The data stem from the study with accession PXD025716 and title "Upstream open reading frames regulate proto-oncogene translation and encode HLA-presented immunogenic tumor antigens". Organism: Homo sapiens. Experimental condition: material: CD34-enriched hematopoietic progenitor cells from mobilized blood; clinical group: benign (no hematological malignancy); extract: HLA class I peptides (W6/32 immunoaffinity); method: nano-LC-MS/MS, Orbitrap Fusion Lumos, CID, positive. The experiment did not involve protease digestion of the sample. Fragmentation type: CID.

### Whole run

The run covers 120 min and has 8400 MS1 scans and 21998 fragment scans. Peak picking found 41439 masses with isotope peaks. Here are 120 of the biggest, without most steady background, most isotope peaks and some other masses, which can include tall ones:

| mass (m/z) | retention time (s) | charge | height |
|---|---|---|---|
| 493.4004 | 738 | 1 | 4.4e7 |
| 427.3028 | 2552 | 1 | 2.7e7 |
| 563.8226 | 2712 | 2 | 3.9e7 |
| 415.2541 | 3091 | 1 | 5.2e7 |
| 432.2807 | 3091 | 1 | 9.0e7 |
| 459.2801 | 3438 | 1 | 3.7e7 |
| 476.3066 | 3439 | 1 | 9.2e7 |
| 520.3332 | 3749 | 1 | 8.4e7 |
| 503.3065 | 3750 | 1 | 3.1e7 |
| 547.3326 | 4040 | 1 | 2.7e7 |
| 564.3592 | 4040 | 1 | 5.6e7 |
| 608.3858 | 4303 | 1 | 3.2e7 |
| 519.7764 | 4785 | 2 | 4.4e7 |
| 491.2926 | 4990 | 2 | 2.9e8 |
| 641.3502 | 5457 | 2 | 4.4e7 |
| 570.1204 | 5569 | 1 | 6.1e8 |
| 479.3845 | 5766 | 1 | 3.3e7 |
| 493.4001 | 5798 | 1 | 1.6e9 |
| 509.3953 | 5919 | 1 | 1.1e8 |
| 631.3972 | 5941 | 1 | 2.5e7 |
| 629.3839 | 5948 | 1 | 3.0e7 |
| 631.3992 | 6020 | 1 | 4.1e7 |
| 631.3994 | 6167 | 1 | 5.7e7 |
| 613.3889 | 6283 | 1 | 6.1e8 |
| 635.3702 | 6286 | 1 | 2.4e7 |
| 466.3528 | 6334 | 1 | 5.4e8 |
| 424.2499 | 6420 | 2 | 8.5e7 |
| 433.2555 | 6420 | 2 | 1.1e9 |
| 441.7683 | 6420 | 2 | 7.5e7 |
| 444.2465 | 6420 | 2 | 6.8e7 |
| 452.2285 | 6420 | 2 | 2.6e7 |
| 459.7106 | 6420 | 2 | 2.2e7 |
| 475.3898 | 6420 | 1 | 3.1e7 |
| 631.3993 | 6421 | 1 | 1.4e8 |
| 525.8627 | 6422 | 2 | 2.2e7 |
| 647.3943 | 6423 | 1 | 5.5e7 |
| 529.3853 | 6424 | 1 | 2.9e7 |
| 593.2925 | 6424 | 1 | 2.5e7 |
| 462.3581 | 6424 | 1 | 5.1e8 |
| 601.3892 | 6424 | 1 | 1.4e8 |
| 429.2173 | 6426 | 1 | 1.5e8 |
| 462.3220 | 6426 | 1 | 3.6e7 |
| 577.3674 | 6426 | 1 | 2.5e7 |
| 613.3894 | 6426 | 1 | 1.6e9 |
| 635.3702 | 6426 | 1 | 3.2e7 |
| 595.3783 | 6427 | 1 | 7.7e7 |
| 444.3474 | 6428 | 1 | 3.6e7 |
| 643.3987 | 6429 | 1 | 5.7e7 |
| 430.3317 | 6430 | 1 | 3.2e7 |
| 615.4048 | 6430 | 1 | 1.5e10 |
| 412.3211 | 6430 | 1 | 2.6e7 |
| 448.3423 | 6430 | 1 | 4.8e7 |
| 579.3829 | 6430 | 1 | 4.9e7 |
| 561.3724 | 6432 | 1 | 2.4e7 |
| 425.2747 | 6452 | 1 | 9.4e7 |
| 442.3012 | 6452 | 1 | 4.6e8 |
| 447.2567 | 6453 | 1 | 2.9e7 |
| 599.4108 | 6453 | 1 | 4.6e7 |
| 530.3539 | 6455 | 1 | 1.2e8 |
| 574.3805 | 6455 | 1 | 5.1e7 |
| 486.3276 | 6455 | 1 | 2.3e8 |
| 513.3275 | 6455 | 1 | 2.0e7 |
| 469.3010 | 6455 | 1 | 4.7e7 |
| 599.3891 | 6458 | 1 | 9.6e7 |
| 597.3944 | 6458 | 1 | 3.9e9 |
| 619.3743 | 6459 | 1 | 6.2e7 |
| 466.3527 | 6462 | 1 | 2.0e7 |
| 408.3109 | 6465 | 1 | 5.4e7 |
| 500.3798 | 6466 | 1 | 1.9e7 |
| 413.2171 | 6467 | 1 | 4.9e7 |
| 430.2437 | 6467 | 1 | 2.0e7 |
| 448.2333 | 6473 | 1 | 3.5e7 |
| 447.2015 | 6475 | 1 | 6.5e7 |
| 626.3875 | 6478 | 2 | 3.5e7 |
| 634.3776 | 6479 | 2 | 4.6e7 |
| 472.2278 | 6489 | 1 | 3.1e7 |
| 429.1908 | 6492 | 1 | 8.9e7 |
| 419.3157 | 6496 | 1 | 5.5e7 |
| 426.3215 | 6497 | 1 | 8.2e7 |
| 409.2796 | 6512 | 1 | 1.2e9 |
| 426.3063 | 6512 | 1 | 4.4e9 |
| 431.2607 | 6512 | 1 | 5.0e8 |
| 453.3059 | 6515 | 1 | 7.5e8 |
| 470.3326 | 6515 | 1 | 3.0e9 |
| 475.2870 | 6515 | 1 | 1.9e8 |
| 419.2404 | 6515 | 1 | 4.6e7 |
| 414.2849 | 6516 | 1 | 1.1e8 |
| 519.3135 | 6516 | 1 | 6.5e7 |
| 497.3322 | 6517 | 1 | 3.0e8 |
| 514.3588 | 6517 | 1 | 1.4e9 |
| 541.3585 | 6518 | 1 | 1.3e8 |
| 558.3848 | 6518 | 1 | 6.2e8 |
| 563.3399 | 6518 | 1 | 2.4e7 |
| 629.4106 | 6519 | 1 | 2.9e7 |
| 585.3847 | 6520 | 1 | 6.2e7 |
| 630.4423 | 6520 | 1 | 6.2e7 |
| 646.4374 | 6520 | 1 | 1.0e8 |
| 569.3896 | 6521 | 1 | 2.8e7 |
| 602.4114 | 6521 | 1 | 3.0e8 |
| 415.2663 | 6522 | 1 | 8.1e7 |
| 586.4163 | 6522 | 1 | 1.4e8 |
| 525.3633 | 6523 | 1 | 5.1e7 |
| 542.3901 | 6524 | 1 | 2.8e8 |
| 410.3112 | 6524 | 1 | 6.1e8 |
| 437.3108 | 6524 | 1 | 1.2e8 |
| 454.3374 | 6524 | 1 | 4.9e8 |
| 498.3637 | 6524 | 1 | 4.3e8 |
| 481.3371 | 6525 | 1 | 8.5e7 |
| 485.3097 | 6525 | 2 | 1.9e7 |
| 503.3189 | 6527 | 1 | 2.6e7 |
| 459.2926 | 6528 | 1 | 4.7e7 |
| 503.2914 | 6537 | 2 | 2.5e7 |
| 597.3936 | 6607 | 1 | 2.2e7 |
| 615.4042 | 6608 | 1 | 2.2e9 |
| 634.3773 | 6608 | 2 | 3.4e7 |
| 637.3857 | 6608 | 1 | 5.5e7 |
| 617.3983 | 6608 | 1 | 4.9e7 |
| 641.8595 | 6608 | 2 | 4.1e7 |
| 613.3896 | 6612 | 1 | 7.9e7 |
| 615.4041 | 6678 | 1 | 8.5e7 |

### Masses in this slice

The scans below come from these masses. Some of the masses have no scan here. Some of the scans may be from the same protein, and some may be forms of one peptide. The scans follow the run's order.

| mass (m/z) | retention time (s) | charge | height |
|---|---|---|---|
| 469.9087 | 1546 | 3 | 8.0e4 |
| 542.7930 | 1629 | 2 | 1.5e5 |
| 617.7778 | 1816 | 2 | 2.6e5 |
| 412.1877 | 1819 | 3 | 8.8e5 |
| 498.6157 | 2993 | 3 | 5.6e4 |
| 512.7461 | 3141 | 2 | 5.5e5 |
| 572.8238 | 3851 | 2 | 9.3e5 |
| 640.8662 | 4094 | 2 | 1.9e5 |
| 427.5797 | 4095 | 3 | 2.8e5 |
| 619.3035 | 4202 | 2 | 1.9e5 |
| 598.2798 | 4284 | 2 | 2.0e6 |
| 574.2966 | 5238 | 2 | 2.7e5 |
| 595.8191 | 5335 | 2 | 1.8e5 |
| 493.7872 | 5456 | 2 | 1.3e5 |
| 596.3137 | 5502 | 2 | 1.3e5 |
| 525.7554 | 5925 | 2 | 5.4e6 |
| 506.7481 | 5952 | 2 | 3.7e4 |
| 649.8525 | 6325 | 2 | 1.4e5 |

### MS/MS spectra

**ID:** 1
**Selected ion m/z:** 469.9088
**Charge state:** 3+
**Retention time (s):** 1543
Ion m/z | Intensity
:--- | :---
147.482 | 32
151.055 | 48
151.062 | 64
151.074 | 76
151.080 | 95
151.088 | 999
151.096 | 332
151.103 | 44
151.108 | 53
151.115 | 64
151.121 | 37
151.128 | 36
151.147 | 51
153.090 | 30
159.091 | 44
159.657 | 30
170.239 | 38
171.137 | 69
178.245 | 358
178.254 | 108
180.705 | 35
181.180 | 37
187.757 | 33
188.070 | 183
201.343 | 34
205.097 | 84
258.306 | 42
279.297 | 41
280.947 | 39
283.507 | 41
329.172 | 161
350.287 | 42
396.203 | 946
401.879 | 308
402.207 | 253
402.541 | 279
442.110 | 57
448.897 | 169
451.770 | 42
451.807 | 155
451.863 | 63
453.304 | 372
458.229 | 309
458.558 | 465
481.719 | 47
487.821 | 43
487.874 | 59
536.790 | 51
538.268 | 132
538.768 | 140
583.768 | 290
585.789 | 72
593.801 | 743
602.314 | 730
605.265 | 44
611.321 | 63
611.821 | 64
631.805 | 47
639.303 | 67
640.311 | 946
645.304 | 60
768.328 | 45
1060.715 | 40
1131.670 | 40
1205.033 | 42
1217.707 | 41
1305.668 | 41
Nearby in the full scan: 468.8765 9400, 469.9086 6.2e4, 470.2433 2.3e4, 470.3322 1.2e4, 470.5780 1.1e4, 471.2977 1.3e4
Best candidate: KIRNQYREDW (confidence 99%)
Protein: DNA topoisomerase 1 (TOP1, P11387)
Annotated peaks:
- y9²⁺, 640.311
- b9-NH3²⁺, 593.801
- b9²⁺, 602.314
- y8²⁺, 583.768
- y1, 205.097
- y5, 768.328
- y4, 605.265
- Imm-W, 159.091

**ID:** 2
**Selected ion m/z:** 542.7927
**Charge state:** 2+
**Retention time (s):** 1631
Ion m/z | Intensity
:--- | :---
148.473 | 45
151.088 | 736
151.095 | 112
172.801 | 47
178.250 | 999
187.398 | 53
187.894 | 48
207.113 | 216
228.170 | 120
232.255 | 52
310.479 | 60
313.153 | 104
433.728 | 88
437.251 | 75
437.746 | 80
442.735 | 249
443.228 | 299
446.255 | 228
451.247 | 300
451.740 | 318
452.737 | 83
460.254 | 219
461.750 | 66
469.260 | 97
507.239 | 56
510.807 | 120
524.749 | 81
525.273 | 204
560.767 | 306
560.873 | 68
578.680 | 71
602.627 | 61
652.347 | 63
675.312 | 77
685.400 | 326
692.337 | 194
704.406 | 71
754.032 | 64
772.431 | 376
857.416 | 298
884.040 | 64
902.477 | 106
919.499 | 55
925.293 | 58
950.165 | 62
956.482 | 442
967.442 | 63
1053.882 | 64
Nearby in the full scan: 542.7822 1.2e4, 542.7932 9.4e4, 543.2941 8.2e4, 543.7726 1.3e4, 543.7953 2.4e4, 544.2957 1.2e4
Best candidate: KVKNSQSFF (confidence 99%)
Protein: Alpha-soluble NSF attachment protein (NAPA, P54920)
Annotated peaks:
- y8, 956.482
- b7, 772.431
- b6, 685.400
- b8-NH3²⁺, 451.740
- b8-H2O²⁺, 451.247
- y7, 857.416
- b8²⁺, 460.254
- b2, 228.170
- b8-NH3, 902.477
- y2, 313.153
- b8, 919.499

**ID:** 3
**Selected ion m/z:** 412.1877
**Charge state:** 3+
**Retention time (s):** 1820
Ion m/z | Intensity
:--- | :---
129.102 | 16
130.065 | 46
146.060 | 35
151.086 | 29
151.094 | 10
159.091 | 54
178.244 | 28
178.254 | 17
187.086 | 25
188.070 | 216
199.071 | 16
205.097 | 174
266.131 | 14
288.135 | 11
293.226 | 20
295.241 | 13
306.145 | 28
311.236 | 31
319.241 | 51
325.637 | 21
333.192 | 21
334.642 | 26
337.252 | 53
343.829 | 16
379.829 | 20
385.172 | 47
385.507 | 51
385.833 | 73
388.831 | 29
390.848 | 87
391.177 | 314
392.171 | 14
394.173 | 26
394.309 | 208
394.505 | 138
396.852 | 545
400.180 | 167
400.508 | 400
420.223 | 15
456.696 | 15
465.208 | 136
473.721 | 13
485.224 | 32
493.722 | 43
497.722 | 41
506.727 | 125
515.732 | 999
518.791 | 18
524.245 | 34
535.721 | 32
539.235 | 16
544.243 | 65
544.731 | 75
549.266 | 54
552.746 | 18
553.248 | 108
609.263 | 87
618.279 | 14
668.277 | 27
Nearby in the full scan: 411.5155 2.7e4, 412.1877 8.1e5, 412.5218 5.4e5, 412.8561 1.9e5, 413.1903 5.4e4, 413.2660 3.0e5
Best candidate: KGFSEEHNTW (confidence 99%)
Protein: Chromobox protein homolog 5 (CBX5, P45973)
Annotated peaks:
- b9²⁺, 515.732
- y1, 205.097
- b8²⁺, 465.208
- b9-H2O²⁺, 506.727
- b5, 549.266
- Imm-W, 159.091
- y2, 306.145
- y5-H2O, 668.277
- y5-H2O²⁺, 334.642
- y1-H2O, 187.086
- b3, 333.192
- y4-H2O, 539.235
- b8-NH3²⁺, 456.696
- b4, 420.223
- b5-H2O²⁺, 266.131
- y2-H2O, 288.135

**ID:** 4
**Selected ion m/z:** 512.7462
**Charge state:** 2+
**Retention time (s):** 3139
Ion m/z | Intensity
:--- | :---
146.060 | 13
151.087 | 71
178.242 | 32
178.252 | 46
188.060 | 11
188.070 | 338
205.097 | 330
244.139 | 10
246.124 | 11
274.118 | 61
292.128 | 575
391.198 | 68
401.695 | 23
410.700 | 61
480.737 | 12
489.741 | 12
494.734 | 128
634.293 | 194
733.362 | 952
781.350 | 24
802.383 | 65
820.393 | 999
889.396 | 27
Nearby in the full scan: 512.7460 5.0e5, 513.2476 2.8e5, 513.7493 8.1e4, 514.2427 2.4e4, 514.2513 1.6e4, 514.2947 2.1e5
Best candidate: RSFGGEVSW (confidence 98%)
Protein: Pescadillo homolog (PES1, O00541)
Annotated peaks:
- b8, 820.393
- b7, 733.362
- y2, 292.128
- y1, 205.097
- b6, 634.293
- y3, 391.198
- b8-H2O, 802.383
- y2-H2O, 274.118
- b8²⁺, 410.700
- y7, 781.350
- b8-H2O²⁺, 401.695
- b2, 244.139

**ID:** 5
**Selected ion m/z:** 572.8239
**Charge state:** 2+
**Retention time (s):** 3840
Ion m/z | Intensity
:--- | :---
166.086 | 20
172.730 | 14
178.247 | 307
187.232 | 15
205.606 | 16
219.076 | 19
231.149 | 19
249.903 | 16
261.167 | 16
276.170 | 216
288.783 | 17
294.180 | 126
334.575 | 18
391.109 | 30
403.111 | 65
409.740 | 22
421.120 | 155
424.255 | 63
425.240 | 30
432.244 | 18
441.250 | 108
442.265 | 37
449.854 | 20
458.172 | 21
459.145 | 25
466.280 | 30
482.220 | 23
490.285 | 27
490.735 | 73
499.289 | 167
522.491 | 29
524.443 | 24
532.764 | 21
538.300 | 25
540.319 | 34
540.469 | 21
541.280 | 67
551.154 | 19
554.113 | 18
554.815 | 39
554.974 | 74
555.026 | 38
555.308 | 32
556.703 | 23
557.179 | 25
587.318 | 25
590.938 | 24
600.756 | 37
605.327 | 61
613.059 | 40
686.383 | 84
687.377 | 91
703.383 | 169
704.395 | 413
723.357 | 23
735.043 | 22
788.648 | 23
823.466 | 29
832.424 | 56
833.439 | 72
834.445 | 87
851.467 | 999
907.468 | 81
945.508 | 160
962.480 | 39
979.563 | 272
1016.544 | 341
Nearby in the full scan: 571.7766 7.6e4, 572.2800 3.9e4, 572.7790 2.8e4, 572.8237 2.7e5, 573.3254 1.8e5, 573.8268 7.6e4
Best candidate: KALEYVFKF (confidence 99%)
Protein: Dedicator of cytokinesis protein 2 (DOCK2, Q92608)
Annotated peaks:
- b7, 851.467
- b6, 704.395
- y8, 1016.544
- b8, 979.563
- y2-H2O, 276.170
- y5, 703.383
- y7, 945.508
- y2, 294.180
- y3, 441.250
- b6-NH3, 687.377
- b7-NH3, 834.445
- b6-H2O, 686.383
- b4-H2O, 424.255
- b5, 605.327
- y6, 832.424
- b4, 442.265
- y4, 540.319
- b4-NH3, 425.240
- a7, 823.466
- b8²⁺, 490.285
- b5-H2O, 587.318
- int. YVFK, 538.300
- y1, 166.086

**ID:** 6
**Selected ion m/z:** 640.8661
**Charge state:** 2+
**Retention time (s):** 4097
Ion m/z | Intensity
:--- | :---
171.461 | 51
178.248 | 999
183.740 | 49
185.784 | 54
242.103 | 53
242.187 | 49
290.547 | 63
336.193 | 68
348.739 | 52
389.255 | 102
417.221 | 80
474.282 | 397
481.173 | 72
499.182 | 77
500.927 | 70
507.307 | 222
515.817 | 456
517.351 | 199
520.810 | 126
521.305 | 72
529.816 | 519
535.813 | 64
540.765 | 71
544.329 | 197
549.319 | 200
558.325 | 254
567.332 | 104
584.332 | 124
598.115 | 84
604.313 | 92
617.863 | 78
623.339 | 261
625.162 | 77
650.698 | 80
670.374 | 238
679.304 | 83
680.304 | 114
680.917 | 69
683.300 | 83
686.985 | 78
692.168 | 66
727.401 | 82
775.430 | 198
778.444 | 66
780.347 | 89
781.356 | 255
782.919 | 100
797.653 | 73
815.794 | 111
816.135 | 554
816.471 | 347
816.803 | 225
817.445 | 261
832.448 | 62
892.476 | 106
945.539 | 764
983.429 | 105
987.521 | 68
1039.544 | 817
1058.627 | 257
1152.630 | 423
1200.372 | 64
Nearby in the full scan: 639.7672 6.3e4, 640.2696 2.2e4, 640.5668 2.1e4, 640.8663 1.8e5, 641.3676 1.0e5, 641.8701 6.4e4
Best candidate: KIFKEEGLLGF (confidence 99%)
Protein: Mitochondrial carrier homolog 1 (MTCH1, Q9NZJ7)
Annotated peaks:
- y9, 1039.544
- b8, 945.539
- b9²⁺, 529.816
- y10, 1152.630
- b9, 1058.627
- b10²⁺, 558.325
- b10-H2O²⁺, 549.319
- b4, 517.351
- b6, 775.430
- b9-H2O²⁺, 520.810
- y8, 892.476
- b3, 389.255
- b9-NH3²⁺, 521.305
- y3, 336.193
- b7, 832.448
- b2, 242.187

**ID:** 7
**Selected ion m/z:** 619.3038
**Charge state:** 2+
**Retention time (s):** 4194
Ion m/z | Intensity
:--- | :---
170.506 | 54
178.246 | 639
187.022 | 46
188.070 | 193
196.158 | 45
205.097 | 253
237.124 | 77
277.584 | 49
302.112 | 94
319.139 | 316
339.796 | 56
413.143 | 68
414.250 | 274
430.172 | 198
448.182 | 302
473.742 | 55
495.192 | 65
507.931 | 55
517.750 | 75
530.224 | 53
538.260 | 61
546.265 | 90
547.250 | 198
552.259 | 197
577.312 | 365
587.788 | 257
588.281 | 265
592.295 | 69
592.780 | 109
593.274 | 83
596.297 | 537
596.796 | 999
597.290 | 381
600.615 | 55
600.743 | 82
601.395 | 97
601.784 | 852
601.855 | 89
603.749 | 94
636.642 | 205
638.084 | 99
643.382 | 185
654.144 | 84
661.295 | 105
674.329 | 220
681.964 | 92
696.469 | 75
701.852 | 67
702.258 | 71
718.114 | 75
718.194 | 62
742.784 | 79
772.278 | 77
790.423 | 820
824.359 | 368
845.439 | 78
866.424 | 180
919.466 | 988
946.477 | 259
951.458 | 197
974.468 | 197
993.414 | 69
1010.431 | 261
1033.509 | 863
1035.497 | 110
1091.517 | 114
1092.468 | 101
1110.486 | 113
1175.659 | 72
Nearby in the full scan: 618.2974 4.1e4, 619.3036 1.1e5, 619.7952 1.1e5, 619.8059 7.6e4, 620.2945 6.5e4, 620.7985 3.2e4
Best candidate: KVWYNVENW (confidence 99%)
Protein: DmX-like protein 1 (DMXL1, Q9Y485)
Annotated peaks:
- b7, 919.466
- b8, 1033.509
- b6, 790.423
- y6, 824.359
- b4, 577.312
- y2, 319.139
- y3, 448.182
- b3, 414.250
- y7, 1010.431
- y1, 205.097
- b5-NH3, 674.329
- y3-H2O, 430.172
- y4, 547.250
- y5, 661.295
- y8-NH3, 1092.468
- y2-NH3, 302.112
- y7-NH3, 993.414
- y4-NH3, 530.224

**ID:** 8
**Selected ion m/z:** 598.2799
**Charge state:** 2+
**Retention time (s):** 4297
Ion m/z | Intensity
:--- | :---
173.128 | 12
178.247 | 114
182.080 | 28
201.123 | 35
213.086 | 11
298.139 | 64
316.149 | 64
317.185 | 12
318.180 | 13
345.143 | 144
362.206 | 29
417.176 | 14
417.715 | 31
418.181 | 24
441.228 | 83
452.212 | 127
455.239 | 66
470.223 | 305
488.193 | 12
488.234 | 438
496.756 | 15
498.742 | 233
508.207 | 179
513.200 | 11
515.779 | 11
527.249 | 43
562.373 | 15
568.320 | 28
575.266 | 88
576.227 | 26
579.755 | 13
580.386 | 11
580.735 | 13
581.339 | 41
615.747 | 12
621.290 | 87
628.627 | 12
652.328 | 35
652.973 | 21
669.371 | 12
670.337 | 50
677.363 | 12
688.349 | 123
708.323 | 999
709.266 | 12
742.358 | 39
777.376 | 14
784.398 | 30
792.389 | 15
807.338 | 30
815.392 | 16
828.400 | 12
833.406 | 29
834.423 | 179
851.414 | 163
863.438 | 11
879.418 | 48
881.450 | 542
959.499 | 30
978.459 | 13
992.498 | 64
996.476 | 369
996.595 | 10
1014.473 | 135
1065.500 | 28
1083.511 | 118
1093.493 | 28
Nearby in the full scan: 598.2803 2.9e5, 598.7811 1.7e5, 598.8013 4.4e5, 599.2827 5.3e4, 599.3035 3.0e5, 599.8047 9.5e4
Best candidate: ATESVSLYYY (confidence 99%)
Protein: Translocating chain-associated membrane protein 1 (TRAM1, Q15629)
Annotated peaks:
- y5, 708.323
- b5, 488.234
- b5-H2O, 470.223
- y3, 508.207
- b8, 851.414
- y2, 345.143
- b9, 1014.473
- b7, 688.349
- b6, 575.266
- y4, 621.290
- b7-H2O, 670.337
- int. SLYY, 527.249
- b8-H2O, 833.406
- y1, 182.080
Likely also present: ISDPDTLHIW (2+), giving b2 201.123, b3 316.149, y2 318.180, y3 455.239, y4 568.320, y5 669.371, b7 742.358, y6 784.398, b8 879.418, y7 881.450, b9 992.498, y8 996.476, y9 1083.511

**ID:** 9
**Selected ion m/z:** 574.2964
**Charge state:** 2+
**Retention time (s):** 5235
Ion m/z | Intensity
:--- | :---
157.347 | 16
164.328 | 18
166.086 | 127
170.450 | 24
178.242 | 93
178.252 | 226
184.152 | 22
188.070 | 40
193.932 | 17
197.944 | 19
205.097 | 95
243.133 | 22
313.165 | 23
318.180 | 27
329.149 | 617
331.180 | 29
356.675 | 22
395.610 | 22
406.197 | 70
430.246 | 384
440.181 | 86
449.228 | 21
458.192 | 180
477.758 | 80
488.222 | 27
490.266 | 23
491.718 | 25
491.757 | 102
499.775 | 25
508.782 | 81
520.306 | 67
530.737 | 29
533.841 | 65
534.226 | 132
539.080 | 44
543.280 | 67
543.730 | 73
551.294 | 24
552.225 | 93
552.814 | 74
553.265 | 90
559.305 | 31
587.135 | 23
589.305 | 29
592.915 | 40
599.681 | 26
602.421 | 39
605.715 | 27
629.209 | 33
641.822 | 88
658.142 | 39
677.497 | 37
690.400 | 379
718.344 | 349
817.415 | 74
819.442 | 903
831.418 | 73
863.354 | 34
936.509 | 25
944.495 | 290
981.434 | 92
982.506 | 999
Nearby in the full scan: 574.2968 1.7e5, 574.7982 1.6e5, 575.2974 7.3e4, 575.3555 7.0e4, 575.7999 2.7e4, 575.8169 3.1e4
Best candidate: KAMVFLEYF (confidence 99%)
Protein: Fatty acyl-CoA reductase 1 (FAR1, Q8WVX9)
Annotated peaks:
- b8, 982.506
- b7, 819.442
- y2, 329.149
- b4, 430.246
- b6, 690.400
- y5, 718.344
- y3, 458.192
- y1, 166.086
- b8²⁺, 491.757
- y4-H2O, 553.265
- y3-H2O, 440.181
- y6, 817.415
- int. LEY, 406.197
- b5-H2O, 559.305
- b3, 331.180
- int. LE, 243.133

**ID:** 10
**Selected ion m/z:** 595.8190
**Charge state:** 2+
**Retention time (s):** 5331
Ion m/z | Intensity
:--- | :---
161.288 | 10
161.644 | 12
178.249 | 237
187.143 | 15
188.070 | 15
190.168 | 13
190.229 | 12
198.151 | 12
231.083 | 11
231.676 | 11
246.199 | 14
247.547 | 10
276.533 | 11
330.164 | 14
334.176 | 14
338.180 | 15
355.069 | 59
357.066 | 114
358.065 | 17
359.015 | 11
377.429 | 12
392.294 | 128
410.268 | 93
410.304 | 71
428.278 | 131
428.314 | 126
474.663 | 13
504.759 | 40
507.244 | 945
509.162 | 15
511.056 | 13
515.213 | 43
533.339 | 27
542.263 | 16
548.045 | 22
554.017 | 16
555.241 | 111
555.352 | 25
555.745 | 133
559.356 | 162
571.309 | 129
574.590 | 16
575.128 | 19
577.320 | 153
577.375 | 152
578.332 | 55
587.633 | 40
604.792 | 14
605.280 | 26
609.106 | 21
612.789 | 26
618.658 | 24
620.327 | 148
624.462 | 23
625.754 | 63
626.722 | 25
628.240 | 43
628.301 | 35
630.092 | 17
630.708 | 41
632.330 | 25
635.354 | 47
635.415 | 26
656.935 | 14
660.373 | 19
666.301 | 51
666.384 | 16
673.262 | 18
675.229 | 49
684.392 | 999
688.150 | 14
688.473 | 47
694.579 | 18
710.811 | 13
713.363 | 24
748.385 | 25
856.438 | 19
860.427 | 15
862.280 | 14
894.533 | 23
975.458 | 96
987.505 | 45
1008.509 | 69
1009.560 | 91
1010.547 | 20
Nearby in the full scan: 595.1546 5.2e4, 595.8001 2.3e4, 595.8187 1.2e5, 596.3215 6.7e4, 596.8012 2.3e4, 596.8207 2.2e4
Best candidate: ITDIQIPLDY (confidence 99%)
Protein: Peptidyl-prolyl cis-trans isomerase E (PPIE, Q9UNP9)
Annotated peaks:
- b6, 684.392
- y4, 507.244
- y5, 620.327
- b5, 571.309
- b9, 1009.560
- y6, 748.385
- b8, 894.533
- b6-H2O, 666.384
- a2, 187.143
- b3, 330.164

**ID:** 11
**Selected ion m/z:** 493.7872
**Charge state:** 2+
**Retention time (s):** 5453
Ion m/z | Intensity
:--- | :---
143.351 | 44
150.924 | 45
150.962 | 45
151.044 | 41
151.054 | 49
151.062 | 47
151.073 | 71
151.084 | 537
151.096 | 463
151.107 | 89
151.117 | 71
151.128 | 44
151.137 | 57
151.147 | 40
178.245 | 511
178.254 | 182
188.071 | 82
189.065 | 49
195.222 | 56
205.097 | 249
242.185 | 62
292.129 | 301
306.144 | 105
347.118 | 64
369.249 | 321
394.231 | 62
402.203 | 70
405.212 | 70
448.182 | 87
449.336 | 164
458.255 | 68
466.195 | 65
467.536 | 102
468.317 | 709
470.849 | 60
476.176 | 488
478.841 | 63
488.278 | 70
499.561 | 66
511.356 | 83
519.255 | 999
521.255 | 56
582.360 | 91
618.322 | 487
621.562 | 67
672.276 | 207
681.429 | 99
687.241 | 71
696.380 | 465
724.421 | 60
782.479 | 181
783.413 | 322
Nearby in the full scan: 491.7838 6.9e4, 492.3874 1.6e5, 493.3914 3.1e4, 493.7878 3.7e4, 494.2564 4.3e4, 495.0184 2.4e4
Best candidate: GVLVVNVTW (confidence 99%)
Protein: Zinc finger protein 608 (ZNF608, Q9ULD9)
Annotated peaks:
- y4, 519.255
- b5, 468.317
- y5, 618.322
- b4, 369.249
- y1, 205.097
- b8, 782.479
- y2, 306.144
- b7, 681.429
- b6, 582.360
- y3, 405.212
- a3, 242.185

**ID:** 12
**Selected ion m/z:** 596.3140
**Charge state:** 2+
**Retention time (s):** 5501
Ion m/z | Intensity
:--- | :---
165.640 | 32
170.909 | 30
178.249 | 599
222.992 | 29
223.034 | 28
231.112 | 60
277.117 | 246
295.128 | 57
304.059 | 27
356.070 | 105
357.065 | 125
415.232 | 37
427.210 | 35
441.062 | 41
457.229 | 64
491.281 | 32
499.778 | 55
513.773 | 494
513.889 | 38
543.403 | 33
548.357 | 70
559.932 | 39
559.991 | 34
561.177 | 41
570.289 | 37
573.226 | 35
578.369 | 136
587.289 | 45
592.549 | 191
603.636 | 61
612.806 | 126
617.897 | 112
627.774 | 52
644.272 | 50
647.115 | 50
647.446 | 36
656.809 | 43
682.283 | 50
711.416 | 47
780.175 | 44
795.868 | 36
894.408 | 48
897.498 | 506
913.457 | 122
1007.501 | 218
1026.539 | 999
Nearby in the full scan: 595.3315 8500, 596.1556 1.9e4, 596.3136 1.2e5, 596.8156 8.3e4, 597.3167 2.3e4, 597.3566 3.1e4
Best candidate: IALLHYWEF (confidence 99%)
Protein: TPR and ankyrin repeat-containing protein 1 (TRANK1, O15050)
Annotated peaks:
- b8, 1026.539
- b7, 897.498
- b8²⁺, 513.773
- y2-H2O, 277.117
- y7, 1007.501
- b5, 548.357
- y2, 295.128
- y4, 644.272
- y6, 894.408
- b6, 711.416

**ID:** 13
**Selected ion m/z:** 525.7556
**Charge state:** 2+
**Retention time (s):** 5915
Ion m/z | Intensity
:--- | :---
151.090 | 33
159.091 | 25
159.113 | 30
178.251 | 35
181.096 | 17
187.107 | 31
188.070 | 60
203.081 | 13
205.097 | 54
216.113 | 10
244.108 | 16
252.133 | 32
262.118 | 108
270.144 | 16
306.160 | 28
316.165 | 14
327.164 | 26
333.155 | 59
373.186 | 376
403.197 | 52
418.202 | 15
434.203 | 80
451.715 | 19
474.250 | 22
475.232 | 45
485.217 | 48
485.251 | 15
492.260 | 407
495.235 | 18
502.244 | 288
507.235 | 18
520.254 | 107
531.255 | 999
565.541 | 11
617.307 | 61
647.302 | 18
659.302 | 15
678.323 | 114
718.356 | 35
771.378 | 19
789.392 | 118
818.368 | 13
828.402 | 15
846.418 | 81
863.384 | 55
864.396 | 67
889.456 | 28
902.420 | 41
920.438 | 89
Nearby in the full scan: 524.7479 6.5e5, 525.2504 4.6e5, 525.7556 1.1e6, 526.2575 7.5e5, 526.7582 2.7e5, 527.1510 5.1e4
Best candidate: SVWFPTAGW (confidence 99%)
Protein: Caspase recruitment domain-containing protein 8 (CARD8, Q9Y2G2)
Annotated peaks:
- y5, 531.255
- a4, 492.260
- b3, 373.186
- b4-H2O, 502.244
- b7, 789.392
- y6, 678.323
- y2, 262.118
- b4, 520.254
- b8, 846.418
- y4, 434.203
- y7, 864.396
- b5, 617.307
- y3, 333.155
- y1, 205.097
- b6, 718.356
- int. PTA-H2O, 252.133
- b2, 187.107
- a2, 159.113
- int. PTAG, 327.164
- Imm-W, 159.091
- b7-H2O, 771.378
- y2-H2O, 244.108
- int. PTA, 270.144
- b8-H2O, 828.402

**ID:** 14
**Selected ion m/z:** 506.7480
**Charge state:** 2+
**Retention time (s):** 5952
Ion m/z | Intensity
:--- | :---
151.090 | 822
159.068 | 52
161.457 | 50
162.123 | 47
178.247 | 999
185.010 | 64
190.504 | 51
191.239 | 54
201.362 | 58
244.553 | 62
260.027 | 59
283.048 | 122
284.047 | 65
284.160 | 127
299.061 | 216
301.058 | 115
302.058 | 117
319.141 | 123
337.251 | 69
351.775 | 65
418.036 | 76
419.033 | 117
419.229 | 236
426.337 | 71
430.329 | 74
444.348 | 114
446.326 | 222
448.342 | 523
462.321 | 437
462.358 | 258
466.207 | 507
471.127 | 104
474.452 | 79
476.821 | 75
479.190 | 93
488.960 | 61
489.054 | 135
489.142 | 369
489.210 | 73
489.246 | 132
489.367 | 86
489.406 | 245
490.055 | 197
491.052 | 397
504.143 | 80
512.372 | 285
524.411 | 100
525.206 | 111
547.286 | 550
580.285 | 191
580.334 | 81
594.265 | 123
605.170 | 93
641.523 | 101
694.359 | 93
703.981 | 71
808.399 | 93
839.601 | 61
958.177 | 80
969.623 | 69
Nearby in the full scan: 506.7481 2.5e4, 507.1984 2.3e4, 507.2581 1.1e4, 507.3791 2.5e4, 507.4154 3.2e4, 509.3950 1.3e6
Best candidate: SAFLQFNW (confidence 99%)
Protein: Spectrin alpha chain, non-erythrocytic 1 (SPTAN1, Q13813)
Annotated peaks:
- b5, 547.286
- y3, 466.207
- b4, 419.229
- y4, 594.265
- y2, 319.141
- b7, 808.399
- b6, 694.359

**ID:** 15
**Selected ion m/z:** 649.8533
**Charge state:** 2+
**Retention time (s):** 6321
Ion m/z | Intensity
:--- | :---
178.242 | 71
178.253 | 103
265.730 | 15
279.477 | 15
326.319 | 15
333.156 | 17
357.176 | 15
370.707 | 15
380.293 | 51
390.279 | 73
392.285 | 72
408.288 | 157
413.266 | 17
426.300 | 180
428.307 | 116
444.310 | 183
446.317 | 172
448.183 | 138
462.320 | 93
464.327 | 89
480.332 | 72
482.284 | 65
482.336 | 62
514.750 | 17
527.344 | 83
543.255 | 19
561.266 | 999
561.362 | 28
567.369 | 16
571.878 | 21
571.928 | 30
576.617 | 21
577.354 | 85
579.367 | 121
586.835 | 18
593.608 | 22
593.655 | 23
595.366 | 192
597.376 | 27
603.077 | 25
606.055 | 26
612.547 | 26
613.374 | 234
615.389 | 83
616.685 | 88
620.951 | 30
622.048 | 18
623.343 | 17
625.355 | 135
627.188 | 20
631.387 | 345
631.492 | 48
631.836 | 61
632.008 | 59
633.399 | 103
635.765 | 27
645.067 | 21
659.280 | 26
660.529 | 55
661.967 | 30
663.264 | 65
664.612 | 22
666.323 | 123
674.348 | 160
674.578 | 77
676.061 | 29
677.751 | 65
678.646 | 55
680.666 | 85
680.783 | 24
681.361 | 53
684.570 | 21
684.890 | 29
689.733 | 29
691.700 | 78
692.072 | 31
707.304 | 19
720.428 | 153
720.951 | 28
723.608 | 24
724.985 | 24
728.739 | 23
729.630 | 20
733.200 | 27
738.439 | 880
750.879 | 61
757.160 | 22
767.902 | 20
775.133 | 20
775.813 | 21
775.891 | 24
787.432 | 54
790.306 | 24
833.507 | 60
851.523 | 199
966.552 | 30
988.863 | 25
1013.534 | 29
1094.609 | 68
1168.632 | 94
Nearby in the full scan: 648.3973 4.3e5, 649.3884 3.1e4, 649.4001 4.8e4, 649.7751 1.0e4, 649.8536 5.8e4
Best candidate: LTAPELILDQW (confidence 99%)
Protein: Extended synaptotagmin-1 (ESYT1, Q9BSJ8)
Annotated peaks:
- y4, 561.266
- b7, 738.439
- b8, 851.523
- y5, 674.348
- b7-H2O, 720.428
- y3, 448.183
- b6, 625.355
- b10, 1094.609
- b8-H2O, 833.507
- y6, 787.432
- b9, 966.552
- y8, 1013.534
- y4-H2O, 543.255
- y2, 333.156
- int. LDQ, 357.176

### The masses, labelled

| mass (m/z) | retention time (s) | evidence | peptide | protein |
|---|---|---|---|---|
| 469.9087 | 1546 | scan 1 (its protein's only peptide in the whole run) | KIRNQYREDW | TOP1 (rests on one peptide) |
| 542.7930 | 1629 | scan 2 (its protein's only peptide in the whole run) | KVKNSQSFF | NAPA (rests on one peptide) |
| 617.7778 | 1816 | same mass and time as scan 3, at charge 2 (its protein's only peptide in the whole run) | KGFSEEHNTW | CBX5 (rests on one peptide) |
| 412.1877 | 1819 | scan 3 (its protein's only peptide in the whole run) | KGFSEEHNTW | CBX5 (rests on one peptide) |
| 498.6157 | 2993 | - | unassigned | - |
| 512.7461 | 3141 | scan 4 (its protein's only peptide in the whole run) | RSFGGEVSW | PES1 (rests on one peptide) |
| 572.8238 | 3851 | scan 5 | KALEYVFKF | DOCK2 |
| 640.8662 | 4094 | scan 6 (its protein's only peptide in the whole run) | KIFKEEGLLGF | MTCH1 (rests on one peptide) |
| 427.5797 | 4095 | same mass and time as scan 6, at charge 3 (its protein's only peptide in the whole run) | KIFKEEGLLGF | MTCH1 (rests on one peptide) |
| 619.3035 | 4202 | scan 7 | KVWYNVENW | DMXL1 |
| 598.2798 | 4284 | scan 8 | ATESVSLYYY | TRAM1 |
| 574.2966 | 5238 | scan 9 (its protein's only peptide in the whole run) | KAMVFLEYF | FAR1 (rests on one peptide) |
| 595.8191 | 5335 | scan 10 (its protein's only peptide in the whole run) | ITDIQIPLDY | PPIE (rests on one peptide) |
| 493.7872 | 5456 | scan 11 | GVLVVNVTW | ZNF608 |
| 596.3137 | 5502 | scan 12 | IALLHYWEF | TRANK1 |
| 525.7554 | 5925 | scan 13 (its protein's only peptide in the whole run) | SVWFPTAGW | CARD8 (rests on one peptide) |
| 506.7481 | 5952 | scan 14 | SAFLQFNW | SPTAN1 |
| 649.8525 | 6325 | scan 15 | LTAPELILDQW | ESYT1 |